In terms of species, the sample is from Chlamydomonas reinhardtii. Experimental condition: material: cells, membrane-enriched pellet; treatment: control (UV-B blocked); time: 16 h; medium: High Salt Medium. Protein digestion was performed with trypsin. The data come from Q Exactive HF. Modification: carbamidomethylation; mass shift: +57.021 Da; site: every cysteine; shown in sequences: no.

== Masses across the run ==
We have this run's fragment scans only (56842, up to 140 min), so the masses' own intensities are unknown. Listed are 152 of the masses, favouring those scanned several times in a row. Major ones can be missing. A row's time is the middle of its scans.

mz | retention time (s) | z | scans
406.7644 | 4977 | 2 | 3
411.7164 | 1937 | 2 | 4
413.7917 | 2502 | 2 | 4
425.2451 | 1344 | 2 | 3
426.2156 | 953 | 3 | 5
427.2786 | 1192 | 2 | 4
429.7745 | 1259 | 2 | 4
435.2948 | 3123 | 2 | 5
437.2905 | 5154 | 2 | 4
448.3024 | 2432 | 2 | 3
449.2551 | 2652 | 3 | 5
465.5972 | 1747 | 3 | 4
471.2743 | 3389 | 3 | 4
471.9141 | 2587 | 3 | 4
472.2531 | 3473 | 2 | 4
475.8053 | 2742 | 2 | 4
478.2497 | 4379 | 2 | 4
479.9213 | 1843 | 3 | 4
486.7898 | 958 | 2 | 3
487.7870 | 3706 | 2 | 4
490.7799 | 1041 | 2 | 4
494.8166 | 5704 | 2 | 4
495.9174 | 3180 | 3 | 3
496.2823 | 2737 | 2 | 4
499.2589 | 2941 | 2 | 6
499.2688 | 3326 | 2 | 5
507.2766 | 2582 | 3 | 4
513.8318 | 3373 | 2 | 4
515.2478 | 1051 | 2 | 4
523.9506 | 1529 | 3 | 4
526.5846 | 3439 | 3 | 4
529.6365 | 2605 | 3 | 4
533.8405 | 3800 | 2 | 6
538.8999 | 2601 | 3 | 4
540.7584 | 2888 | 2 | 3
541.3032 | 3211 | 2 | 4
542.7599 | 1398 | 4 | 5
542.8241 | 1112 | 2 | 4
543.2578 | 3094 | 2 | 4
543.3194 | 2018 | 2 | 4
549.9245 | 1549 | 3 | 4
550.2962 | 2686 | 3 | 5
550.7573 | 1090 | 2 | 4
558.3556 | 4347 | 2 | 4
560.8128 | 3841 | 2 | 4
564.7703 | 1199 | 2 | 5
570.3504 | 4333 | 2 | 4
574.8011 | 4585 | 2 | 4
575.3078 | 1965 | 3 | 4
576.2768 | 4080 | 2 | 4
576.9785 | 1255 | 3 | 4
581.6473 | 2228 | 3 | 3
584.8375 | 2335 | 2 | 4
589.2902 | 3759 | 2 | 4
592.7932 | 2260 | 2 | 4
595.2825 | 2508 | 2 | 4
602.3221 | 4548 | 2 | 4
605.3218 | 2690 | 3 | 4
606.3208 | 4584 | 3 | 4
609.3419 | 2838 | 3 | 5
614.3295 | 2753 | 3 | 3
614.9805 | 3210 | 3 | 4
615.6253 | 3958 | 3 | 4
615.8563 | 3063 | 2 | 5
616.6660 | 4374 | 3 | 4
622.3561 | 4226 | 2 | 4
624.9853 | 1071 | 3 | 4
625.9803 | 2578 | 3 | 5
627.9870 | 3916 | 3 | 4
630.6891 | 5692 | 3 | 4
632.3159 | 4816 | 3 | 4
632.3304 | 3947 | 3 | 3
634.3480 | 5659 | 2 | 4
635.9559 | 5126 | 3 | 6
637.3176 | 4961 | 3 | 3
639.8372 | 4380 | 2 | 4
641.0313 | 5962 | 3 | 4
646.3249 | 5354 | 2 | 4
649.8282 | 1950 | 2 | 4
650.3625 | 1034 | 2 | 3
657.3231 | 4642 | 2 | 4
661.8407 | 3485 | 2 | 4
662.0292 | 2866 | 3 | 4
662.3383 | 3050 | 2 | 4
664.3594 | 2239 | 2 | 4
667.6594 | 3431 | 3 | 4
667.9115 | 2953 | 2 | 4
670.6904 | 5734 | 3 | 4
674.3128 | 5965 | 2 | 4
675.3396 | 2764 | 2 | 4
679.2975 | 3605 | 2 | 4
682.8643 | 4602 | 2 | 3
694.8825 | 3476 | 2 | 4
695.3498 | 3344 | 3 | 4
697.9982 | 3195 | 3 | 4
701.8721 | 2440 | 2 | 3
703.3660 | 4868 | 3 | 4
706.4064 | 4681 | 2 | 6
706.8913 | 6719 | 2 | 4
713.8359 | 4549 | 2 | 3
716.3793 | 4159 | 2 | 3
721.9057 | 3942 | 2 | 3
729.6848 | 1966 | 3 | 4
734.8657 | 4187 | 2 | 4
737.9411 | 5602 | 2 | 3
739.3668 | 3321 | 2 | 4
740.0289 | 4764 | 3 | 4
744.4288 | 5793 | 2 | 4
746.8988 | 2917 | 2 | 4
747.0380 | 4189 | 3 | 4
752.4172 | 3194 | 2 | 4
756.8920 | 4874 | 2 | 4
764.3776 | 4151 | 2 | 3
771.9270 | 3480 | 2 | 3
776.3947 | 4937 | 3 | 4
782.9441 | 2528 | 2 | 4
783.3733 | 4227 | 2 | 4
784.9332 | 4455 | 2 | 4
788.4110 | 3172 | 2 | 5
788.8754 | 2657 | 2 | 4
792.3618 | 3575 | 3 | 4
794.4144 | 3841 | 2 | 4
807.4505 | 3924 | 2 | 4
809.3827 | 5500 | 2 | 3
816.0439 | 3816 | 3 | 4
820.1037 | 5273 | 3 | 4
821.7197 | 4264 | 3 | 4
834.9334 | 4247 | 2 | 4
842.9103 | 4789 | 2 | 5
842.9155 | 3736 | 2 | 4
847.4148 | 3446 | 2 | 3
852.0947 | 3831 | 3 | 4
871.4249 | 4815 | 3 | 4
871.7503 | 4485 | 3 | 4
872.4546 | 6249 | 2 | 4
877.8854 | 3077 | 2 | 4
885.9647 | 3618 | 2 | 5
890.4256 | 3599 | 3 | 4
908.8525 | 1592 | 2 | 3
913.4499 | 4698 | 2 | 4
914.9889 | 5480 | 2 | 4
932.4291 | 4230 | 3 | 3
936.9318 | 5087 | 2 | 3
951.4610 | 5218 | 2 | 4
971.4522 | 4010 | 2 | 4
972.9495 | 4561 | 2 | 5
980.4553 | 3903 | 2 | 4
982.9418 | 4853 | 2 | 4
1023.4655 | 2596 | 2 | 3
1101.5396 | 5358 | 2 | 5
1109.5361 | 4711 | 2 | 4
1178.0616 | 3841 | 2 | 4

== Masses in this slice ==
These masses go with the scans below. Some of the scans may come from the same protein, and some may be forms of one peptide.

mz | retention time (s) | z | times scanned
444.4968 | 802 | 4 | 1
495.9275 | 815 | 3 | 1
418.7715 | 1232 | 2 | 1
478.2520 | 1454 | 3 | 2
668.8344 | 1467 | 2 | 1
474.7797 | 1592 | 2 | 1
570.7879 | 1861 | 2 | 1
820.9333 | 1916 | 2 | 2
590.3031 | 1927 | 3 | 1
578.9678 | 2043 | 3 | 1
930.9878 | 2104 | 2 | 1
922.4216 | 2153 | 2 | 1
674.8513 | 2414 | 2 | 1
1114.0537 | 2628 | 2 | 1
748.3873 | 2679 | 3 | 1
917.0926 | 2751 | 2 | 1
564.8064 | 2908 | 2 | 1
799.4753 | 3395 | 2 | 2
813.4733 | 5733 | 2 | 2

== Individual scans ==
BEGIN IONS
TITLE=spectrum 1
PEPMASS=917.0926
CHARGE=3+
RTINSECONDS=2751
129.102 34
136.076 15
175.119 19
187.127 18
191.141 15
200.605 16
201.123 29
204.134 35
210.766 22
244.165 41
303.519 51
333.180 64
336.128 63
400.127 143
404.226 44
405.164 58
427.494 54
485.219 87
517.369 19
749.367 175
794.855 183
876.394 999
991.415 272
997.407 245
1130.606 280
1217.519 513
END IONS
Candidate: ISLDTNLCMIKENPEDGPSCAATGR
Certainty: 0.90
Source protein: SPX domain-containing protein (CHLRE_09g402775v5, A0A2K3DF66)
Fragment ions:
175.119: y1
201.123: b2
404.226: y4
405.164: internal LCM
794.855: y15++
876.394: y9
991.415: y10
1217.519: y12

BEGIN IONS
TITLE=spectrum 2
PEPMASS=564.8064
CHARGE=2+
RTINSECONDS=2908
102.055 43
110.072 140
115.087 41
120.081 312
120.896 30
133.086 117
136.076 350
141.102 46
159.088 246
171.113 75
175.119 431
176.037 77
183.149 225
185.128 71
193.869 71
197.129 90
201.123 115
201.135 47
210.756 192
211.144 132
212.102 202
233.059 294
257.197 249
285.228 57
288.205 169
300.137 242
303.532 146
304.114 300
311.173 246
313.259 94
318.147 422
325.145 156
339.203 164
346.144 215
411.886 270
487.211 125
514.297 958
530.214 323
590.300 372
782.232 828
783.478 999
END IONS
Candidate: no confident match

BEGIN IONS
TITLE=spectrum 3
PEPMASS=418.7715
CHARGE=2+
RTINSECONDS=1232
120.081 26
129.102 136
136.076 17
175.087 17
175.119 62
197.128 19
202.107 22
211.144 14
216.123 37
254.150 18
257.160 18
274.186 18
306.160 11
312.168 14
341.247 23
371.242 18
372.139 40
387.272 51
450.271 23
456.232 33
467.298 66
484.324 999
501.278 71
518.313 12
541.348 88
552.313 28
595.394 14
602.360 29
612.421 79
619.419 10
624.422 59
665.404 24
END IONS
Candidate: [-17.0265]-QLKPLVR
Certainty: 0.99
Source protein: SPX domain-containing protein (CHLRE_09g402775v5, A0A2K3DF66)
Fragment ions:
175.119: y1
197.128: a2
211.144: internal PL
257.160: y2-NH3
274.186: y2
387.272: y3
450.271: b4
467.298: y4-NH3
484.324: y4
595.394: y5-NH3
612.421: y5

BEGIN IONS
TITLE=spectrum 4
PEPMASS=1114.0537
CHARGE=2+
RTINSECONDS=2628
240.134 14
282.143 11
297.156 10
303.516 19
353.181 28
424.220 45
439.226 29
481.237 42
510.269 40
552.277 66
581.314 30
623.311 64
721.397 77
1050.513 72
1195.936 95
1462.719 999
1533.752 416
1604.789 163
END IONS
Candidate: [+42.0106]-AAPAAGAAAAPVTDDVDAEAFKR
Certainty: 0.90
Source protein: Ribosomal RNA-processing protein 43 (CHLRE_10g440900v5, A0A2K3DAH0)
Fragment ions:
240.134: internal APA
282.143: b3
297.156: internal PAAG
353.181: b4
424.220: b5
439.226: internal PAAGAA
481.237: b6
552.277: b7
623.311: b8
721.397: y6
1050.513: y9
1462.719: y13
1533.752: y14
1604.789: y15

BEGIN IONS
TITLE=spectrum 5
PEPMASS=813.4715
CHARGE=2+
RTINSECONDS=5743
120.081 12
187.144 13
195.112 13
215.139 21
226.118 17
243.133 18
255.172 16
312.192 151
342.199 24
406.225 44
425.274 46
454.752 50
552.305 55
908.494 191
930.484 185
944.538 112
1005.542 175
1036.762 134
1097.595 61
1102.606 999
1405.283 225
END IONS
Candidate: [+27.9949]-LLGLVPPPPPAGGGSLR
Certainty: 0.40
Source protein: SPX domain-containing protein (CHLRE_09g402775v5, A0A2K3DF66), if the peptide is right
Fragment ions:
195.112: internal PP
226.118: internal PAG
255.172: b2
312.192: b3
406.225: y9++
425.274: b4
454.752: y10++
908.494: y10
1005.542: y11
1102.606: y12

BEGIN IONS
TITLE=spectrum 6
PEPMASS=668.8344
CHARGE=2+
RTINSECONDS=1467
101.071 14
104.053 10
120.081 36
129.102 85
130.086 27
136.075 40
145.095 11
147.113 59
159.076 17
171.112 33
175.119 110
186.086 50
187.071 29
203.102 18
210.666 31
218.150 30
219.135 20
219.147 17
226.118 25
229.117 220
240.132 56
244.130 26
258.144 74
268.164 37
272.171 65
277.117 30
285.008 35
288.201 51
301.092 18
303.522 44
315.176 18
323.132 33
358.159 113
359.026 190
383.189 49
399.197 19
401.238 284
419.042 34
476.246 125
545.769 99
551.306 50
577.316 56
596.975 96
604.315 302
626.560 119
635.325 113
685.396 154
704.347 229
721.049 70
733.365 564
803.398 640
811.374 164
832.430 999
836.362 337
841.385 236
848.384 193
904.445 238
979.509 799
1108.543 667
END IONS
Candidate: DLEFVEKAEEK
Certainty: 0.99
Source protein: Obg-like ATPase 1 (CHLRE_02g083600v5, A8I882)
Fragment ions:
120.081: imm F
129.102: y1-H2O
130.086: y1-NH3
147.113: y1
229.117: b2
258.144: y2-H2O
277.117: internal EF
358.159: b3
545.769: y9-H2O++
733.365: y6
832.430: y7
979.509: y8
1108.543: y9

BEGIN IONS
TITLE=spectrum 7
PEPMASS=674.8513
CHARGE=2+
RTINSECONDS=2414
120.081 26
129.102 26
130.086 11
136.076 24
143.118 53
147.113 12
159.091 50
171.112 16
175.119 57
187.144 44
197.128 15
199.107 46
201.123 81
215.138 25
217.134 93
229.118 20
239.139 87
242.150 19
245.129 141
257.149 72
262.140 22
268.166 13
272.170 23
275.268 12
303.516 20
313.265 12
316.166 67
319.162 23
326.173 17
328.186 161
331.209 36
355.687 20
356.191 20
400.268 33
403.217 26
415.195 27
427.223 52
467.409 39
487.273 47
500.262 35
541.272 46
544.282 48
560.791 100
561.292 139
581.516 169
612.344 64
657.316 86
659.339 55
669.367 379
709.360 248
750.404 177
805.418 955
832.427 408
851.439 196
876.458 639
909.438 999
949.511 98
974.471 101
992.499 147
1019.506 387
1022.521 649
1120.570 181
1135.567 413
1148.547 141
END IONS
Candidate: DIPFAPFNKGDK
Certainty: 0.99
Source protein: Eukaryotic translation initiation factor 3 subunit 7 (CHLRE_05g242300v5, A0A2K3DSI2)
Fragment ions:
120.081: imm F
129.102: y1-H2O
130.086: y1-NH3
147.113: y1
201.123: a2
229.118: b2
262.140: y2
316.166: internal PFA
319.162: y3
326.173: b3
403.217: y7++
415.195: internal NKGD
544.282: b5
560.791: y10++
561.292: y5
805.418: y7
876.458: y8
1120.570: y10

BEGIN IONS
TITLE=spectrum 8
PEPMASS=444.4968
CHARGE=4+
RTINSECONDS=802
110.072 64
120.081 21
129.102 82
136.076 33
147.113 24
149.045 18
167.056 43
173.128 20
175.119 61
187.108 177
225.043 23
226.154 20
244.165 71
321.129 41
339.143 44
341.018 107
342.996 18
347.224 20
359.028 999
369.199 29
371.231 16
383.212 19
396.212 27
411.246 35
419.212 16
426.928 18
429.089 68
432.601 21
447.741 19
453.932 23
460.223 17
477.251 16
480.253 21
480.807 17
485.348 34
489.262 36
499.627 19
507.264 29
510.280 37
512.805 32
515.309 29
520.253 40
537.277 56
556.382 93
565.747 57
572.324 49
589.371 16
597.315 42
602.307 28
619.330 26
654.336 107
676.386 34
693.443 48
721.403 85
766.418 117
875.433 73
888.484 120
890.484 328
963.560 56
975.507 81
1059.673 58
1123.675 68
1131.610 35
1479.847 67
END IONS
Candidate: DVSNHVVLAM[+15.9949]HALKPK
Certainty: 0.99
Source protein: Eukaryotic translation initiation factor 3 subunit 7 (CHLRE_05g242300v5, A0A2K3DSI2)
Fragment ions:
110.072: imm H
129.102: y1-H2O
147.113: y1
187.108: a2
226.154: y2-H2O
244.165: y2
347.224: y6++
447.741: y8-NH3++
453.932: y12+++
480.807: y9-CH4SO++
485.348: y4
512.805: y9++
556.382: y5
693.443: y6
766.418: b14++
1059.673: y10-CH4SO
1123.675: y10

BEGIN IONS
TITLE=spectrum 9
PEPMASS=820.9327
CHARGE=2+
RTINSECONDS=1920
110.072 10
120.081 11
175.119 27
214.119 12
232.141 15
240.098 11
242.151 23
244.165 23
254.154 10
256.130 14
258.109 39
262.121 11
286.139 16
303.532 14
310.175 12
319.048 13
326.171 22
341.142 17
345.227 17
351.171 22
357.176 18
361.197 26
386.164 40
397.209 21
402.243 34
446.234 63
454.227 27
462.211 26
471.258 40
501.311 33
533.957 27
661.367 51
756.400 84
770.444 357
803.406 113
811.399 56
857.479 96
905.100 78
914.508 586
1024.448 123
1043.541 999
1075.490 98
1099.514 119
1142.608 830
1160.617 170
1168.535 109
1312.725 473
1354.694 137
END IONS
Candidate: AGEAGLVEGSPTAVGLGR
Certainty: 0.99
Source protein: Ribosomal RNA-processing protein 43 (CHLRE_10g440900v5, A0A2K3DAH0)
Fragment ions:
175.119: y1
232.141: y2
240.098: b3-H2O
258.109: b3
286.139: internal VEG
345.227: y3
357.176: internal SPTA
386.164: b5
402.243: y4
501.311: y5
770.444: y8
857.479: y9
914.508: y10
1043.541: y11
1142.608: y12
1312.725: y14

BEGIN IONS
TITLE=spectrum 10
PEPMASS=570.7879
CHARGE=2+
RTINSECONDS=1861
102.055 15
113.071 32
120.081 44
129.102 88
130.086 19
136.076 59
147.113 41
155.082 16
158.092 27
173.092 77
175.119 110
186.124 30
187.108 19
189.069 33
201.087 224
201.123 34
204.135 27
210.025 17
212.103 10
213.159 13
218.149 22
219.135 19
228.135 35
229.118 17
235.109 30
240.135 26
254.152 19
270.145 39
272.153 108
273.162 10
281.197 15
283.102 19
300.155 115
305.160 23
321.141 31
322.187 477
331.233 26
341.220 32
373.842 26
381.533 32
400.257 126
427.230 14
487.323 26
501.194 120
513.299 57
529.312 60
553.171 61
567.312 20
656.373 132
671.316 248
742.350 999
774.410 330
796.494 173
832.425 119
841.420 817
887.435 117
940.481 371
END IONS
Candidate: AEVVAYADFR
Certainty: 0.99
Source protein: Obg-like ATPase 1 (CHLRE_02g083600v5, A8I882)
Fragment ions:
102.055: imm E
120.081: imm F
136.076: imm Y
158.092: y1-NH3
173.092: a2
175.119: y1
201.087: b2
201.123: internal EV-CO
229.118: internal EV
235.109: internal AY
300.155: b3
305.160: y2-NH3
322.187: y2
671.316: y5
742.350: y6
841.420: y7
940.481: y8

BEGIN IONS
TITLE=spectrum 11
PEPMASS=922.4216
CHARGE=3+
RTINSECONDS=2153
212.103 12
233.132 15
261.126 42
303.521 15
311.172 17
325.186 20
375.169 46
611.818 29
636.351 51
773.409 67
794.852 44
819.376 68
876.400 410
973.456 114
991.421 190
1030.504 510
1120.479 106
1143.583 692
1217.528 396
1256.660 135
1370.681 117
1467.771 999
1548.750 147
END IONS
Against scan 1, this peptide measures about 15.99 Da heavier. Shared peaks include scan 1's y9, y10, y12 and y15++.
Candidate: ISLDTNLCM[+15.9949]IKENPEDGPSCAATGR
Certainty: 0.90
Source protein: SPX domain-containing protein (CHLRE_09g402775v5, A0A2K3DF66)
Fragment ions:
794.852: y15++
819.376: y8
876.400: y9
991.421: y10
1120.479: y11
1217.528: y12
1548.750: b13
Looks chimeric with: M[+15.9949]LNPNIIGAEHYNIAR (2+), giving b2 261.126, b3 375.169, y5 636.351, y6 773.409, y9 1030.504, y13 1467.771

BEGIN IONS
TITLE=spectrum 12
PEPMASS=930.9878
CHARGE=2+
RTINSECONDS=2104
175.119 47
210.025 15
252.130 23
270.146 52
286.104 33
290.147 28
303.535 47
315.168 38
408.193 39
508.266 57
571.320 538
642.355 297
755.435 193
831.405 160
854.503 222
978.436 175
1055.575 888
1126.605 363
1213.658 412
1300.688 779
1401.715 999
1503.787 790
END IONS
Candidate: VSTATTSSASNVLAPALDR
Certainty: 0.99
Source protein: methylcrotonoyl-CoA carboxylase (CHLRE_03g181200v5, A0A2K3DXT5)
Fragment ions:
175.119: y1
270.146: b3-H2O
290.147: y2
571.320: y5
642.355: y6
755.435: y7
854.503: y8
1055.575: y10
1126.605: y11
1213.658: y12
1300.688: y13
1401.715: y14

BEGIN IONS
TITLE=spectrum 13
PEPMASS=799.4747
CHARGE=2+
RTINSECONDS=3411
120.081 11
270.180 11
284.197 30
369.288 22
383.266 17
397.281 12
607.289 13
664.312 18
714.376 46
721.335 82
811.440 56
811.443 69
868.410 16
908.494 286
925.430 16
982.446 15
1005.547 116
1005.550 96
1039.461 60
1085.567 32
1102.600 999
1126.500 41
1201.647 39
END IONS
Candidate: LLGLVPPPPPAGGGSLR
Certainty: 0.90
Source protein: SPX domain-containing protein (CHLRE_09g402775v5, A0A2K3DF66)
Fragment ions:
270.180: internal GLV
284.197: b3
369.288: a4
383.266: internal LGLV
397.281: b4
811.443: y9
908.494: y10
1005.547: y11
1085.567: y12-NH3
1102.600: y12

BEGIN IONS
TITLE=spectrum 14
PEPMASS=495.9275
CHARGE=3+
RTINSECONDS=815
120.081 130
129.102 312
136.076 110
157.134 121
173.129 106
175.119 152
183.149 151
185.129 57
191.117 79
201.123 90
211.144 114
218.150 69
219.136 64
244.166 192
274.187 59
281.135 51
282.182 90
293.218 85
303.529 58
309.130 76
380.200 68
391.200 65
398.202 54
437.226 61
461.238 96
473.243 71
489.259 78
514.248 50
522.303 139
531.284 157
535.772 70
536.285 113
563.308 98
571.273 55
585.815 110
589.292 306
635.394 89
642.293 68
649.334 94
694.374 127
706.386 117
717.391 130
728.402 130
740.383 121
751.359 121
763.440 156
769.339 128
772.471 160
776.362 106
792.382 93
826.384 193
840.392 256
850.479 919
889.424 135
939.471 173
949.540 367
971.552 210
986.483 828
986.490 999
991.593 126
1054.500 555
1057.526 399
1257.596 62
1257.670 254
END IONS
Candidate: FAPLAPGDKGAGGEAK
Certainty: 0.99
Source protein: K Homology domain-containing protein (CHLRE_12g549700v5, A0A2K3D694)
Fragment ions:
120.081: imm F
129.102: y1-H2O
191.117: a2
201.123: y2-NH3
218.150: y2
282.182: internal APL
398.202: internal PGDK
461.238: y5
571.273: y7-H2O
585.815: y13++
589.292: y7
717.391: y8
889.424: y10
986.490: y11
1057.526: y12

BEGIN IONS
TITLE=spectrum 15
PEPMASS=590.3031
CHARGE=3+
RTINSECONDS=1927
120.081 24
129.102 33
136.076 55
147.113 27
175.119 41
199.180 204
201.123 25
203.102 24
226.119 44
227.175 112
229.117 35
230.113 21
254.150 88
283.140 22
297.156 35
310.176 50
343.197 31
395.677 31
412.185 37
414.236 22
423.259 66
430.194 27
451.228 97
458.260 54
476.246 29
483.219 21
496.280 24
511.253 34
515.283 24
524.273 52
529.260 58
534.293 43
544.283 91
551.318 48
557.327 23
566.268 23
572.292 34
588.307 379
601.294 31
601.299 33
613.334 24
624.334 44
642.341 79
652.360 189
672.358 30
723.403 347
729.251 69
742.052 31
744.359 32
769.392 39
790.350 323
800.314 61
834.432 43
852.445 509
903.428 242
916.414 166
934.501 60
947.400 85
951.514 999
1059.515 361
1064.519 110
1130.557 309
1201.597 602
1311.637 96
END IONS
Candidate: GTLAPQAAGVIHSDFER
Certainty: 0.99
Source protein: Obg-like ATPase 1 (CHLRE_02g083600v5, A8I882)
Fragment ions:
120.081: imm F
175.119: y1
226.119: y3++
254.150: b3-H2O
297.156: internal APQ
343.197: b4
395.677: y6++
451.228: y3
601.299: y11++
790.350: y6
903.428: y7
1059.515: y9
1130.557: y10
1201.597: y11
1311.637: y12-H2O

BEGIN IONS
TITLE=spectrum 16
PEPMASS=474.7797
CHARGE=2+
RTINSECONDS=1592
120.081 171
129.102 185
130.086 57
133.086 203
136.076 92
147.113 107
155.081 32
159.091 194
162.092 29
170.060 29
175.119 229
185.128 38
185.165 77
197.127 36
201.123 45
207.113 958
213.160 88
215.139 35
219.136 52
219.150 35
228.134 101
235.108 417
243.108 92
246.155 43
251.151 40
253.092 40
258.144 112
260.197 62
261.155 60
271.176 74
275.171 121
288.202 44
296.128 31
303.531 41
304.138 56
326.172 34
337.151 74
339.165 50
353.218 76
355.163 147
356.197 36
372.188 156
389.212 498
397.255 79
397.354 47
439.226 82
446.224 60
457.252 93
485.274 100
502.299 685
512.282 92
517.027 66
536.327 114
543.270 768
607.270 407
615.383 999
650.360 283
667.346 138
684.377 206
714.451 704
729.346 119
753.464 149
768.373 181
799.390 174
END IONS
Candidate: SFVLINQK
Certainty: 0.99
Source protein: Uncharacterized protein (CHLRE_09g397200v5, A0A2K3DD34)
Fragment ions:
120.081: imm F
129.102: y1-H2O
130.086: y1-NH3
147.113: y1
185.165: internal VL-CO
207.113: a2
213.160: internal VL
228.134: internal IN
235.108: b2
243.108: internal NQ
258.144: y2-NH3
275.171: y2
372.188: y3-NH3
389.212: y3
485.274: y4-NH3
502.299: y4
615.383: y5
714.451: y6

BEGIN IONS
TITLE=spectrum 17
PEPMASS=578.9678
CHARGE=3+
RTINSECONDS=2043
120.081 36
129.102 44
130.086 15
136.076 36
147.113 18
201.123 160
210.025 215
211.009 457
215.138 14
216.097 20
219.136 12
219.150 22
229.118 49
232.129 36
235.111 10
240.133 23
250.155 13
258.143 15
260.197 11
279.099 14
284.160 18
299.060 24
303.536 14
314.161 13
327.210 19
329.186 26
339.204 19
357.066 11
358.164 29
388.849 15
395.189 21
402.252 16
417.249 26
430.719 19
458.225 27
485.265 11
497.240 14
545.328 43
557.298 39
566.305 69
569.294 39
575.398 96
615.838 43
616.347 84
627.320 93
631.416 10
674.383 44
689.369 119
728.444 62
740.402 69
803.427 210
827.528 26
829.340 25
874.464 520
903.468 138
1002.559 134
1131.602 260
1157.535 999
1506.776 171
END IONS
Compared with scan 6, the neutral mass is about 398.23 Da heavier. The peaks in common include scan 6's b2 and b3. Shifted by that mass: scan 6's y6 to 1131.602 (y9 here), y9 to 1506.776 (y12 here).
Candidate: DLEFVEKAEEKEIR
Certainty: 0.99
Source protein: Obg-like ATPase 1 (CHLRE_02g083600v5, A8I882)
Fragment ions:
120.081: imm F
201.123: a2
229.118: b2
240.133: internal EK-H2O
258.143: internal EK
329.186: y5-NH3++
358.164: b3
417.249: y3
458.225: b8-NH3++
557.298: y9-H2O++
566.305: y9++
615.838: y10++
674.383: y5
689.369: y11++
803.427: y6
874.464: y7
1002.559: y8
1131.602: y9
1506.776: y12

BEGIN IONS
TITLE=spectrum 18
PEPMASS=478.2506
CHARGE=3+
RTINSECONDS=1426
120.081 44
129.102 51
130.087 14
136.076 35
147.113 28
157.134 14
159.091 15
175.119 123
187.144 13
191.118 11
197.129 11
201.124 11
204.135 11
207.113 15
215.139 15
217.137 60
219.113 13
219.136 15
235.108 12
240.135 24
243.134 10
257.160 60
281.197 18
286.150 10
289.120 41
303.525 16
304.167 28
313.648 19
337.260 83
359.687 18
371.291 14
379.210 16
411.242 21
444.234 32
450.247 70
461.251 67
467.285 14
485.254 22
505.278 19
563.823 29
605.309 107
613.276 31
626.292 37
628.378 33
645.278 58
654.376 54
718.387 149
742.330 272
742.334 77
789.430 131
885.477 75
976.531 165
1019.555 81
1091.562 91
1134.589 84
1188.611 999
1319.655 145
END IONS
Candidate: LMPDREQIAGFR
Certainty: 0.99
Source protein: SPX domain-containing protein (CHLRE_09g402775v5, A0A2K3DF66)
Fragment ions:
120.081: imm F
175.119: y1
217.137: a2
286.150: internal RE
379.210: y3
450.247: y4
626.292: internal PDREQ
976.531: y8
1091.562: y9
1188.611: y10
1319.655: y11

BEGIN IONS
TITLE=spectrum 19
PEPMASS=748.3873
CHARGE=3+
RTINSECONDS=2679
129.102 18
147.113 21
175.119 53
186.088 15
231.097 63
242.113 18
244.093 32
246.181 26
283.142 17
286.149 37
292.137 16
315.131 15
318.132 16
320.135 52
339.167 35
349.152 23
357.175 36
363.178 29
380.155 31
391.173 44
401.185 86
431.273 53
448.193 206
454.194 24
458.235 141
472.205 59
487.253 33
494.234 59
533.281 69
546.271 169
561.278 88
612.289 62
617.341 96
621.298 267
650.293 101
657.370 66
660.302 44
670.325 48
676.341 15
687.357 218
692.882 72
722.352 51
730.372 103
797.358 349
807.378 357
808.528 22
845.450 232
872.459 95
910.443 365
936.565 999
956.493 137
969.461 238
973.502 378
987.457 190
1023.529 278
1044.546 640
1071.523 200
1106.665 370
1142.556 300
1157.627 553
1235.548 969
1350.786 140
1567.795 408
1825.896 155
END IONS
Candidate: IGVM[+15.9949]GGEQAAGVLAQVEADKQR
Certainty: 0.99
Source protein: methylcrotonoyl-CoA carboxylase (CHLRE_03g181200v5, A0A2K3DXT5)
Fragment ions:
175.119: y1
244.093: internal GGE
286.149: y2-NH3
315.131: internal GEQ
339.167: internal QVE-H2O
357.175: internal QVE
431.273: y3
487.253: y8++
617.341: y5
657.370: y12++
660.302: b7
692.882: y13++
845.450: y7
973.502: y8
987.457: b11
1044.546: y9
1157.627: y10
Looks chimeric with: SPTGEIIFGGETMR (2+), giving b5 472.205, y6 650.293, y7 797.358, y8 910.443, y9 1023.529

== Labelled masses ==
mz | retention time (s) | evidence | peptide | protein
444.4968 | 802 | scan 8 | DVSNHVVLAM[+15.9949]HALKPK | Eukaryotic translation initiation factor 3 subunit 7 (A0A2K3DSI2)
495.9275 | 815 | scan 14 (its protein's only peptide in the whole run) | FAPLAPGDKGAGGEAK | K Homology domain-containing protein (A0A2K3D694) (rests on one peptide)
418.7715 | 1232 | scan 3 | [-17.0265]-QLKPLVR | SPX domain-containing protein (A0A2K3DF66)
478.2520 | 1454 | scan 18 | LMPDREQIAGFR | SPX domain-containing protein (A0A2K3DF66)
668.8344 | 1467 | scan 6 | DLEFVEKAEEK | Obg-like ATPase 1 (A8I882)
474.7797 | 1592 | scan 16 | SFVLINQK | Uncharacterized protein (A0A2K3DD34)
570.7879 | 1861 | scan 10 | AEVVAYADFR | Obg-like ATPase 1 (A8I882)
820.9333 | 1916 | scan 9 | AGEAGLVEGSPTAVGLGR | Ribosomal RNA-processing protein 43 (A0A2K3DAH0)
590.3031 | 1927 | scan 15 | GTLAPQAAGVIHSDFER | Obg-like ATPase 1 (A8I882)
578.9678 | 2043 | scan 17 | DLEFVEKAEEKEIR | Obg-like ATPase 1 (A8I882)
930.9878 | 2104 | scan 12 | VSTATTSSASNVLAPALDR | methylcrotonoyl-CoA carboxylase (A0A2K3DXT5)
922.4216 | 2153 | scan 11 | ISLDTNLCM[+15.9949]IKENPEDGPSCAATGR | SPX domain-containing protein (A0A2K3DF66)
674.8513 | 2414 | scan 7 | DIPFAPFNKGDK | Eukaryotic translation initiation factor 3 subunit 7 (A0A2K3DSI2)
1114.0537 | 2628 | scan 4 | [+42.0106]-AAPAAGAAAAPVTDDVDAEAFKR | Ribosomal RNA-processing protein 43 (A0A2K3DAH0)
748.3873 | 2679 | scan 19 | IGVM[+15.9949]GGEQAAGVLAQVEADKQR | methylcrotonoyl-CoA carboxylase (A0A2K3DXT5)
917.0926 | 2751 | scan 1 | ISLDTNLCMIKENPEDGPSCAATGR | SPX domain-containing protein (A0A2K3DF66)
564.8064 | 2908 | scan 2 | not assigned | -
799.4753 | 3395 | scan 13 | LLGLVPPPPPAGGGSLR | SPX domain-containing protein (A0A2K3DF66)
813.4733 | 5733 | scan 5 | [+27.9949]-LLGLVPPPPPAGGGSLR (only a guess) | SPX domain-containing protein (A0A2K3DF66), if the peptide is right

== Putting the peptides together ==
- Scans 1, 3, 11, 13 and 18: 4 peptides of SPX domain-containing protein (CHLRE_09g402775v5, A0A2K3DF66). These scans cover residues 360-366, 384-408, 570-581 and 607-623 of its 778 residues. Scan 5 may belong here too.
- Scans 4 and 9: 2 peptides of Ribosomal RNA-processing protein 43 (CHLRE_10g440900v5, A0A2K3DAH0). These scans cover residues 2-24 and 240-257 of its 339 residues.
- Scans 6, 10, 15 and 17: 4 peptides of Obg-like ATPase 1 (CHLRE_02g083600v5, A8I882). These scans cover residues 158-171, 329-345 and 350-359 of its 403 residues.
- Scans 7 and 8: 2 peptides of Eukaryotic translation initiation factor 3 subunit 7 (CHLRE_05g242300v5, A0A2K3DSI2). These scans cover residues 28-39 and 449-464 of its 567 residues.
- Scans 12 and 19: 2 peptides of methylcrotonoyl-CoA carboxylase (CHLRE_03g181200v5, A0A2K3DXT5). These scans cover residues 65-83 and 514-535 of its 610 residues.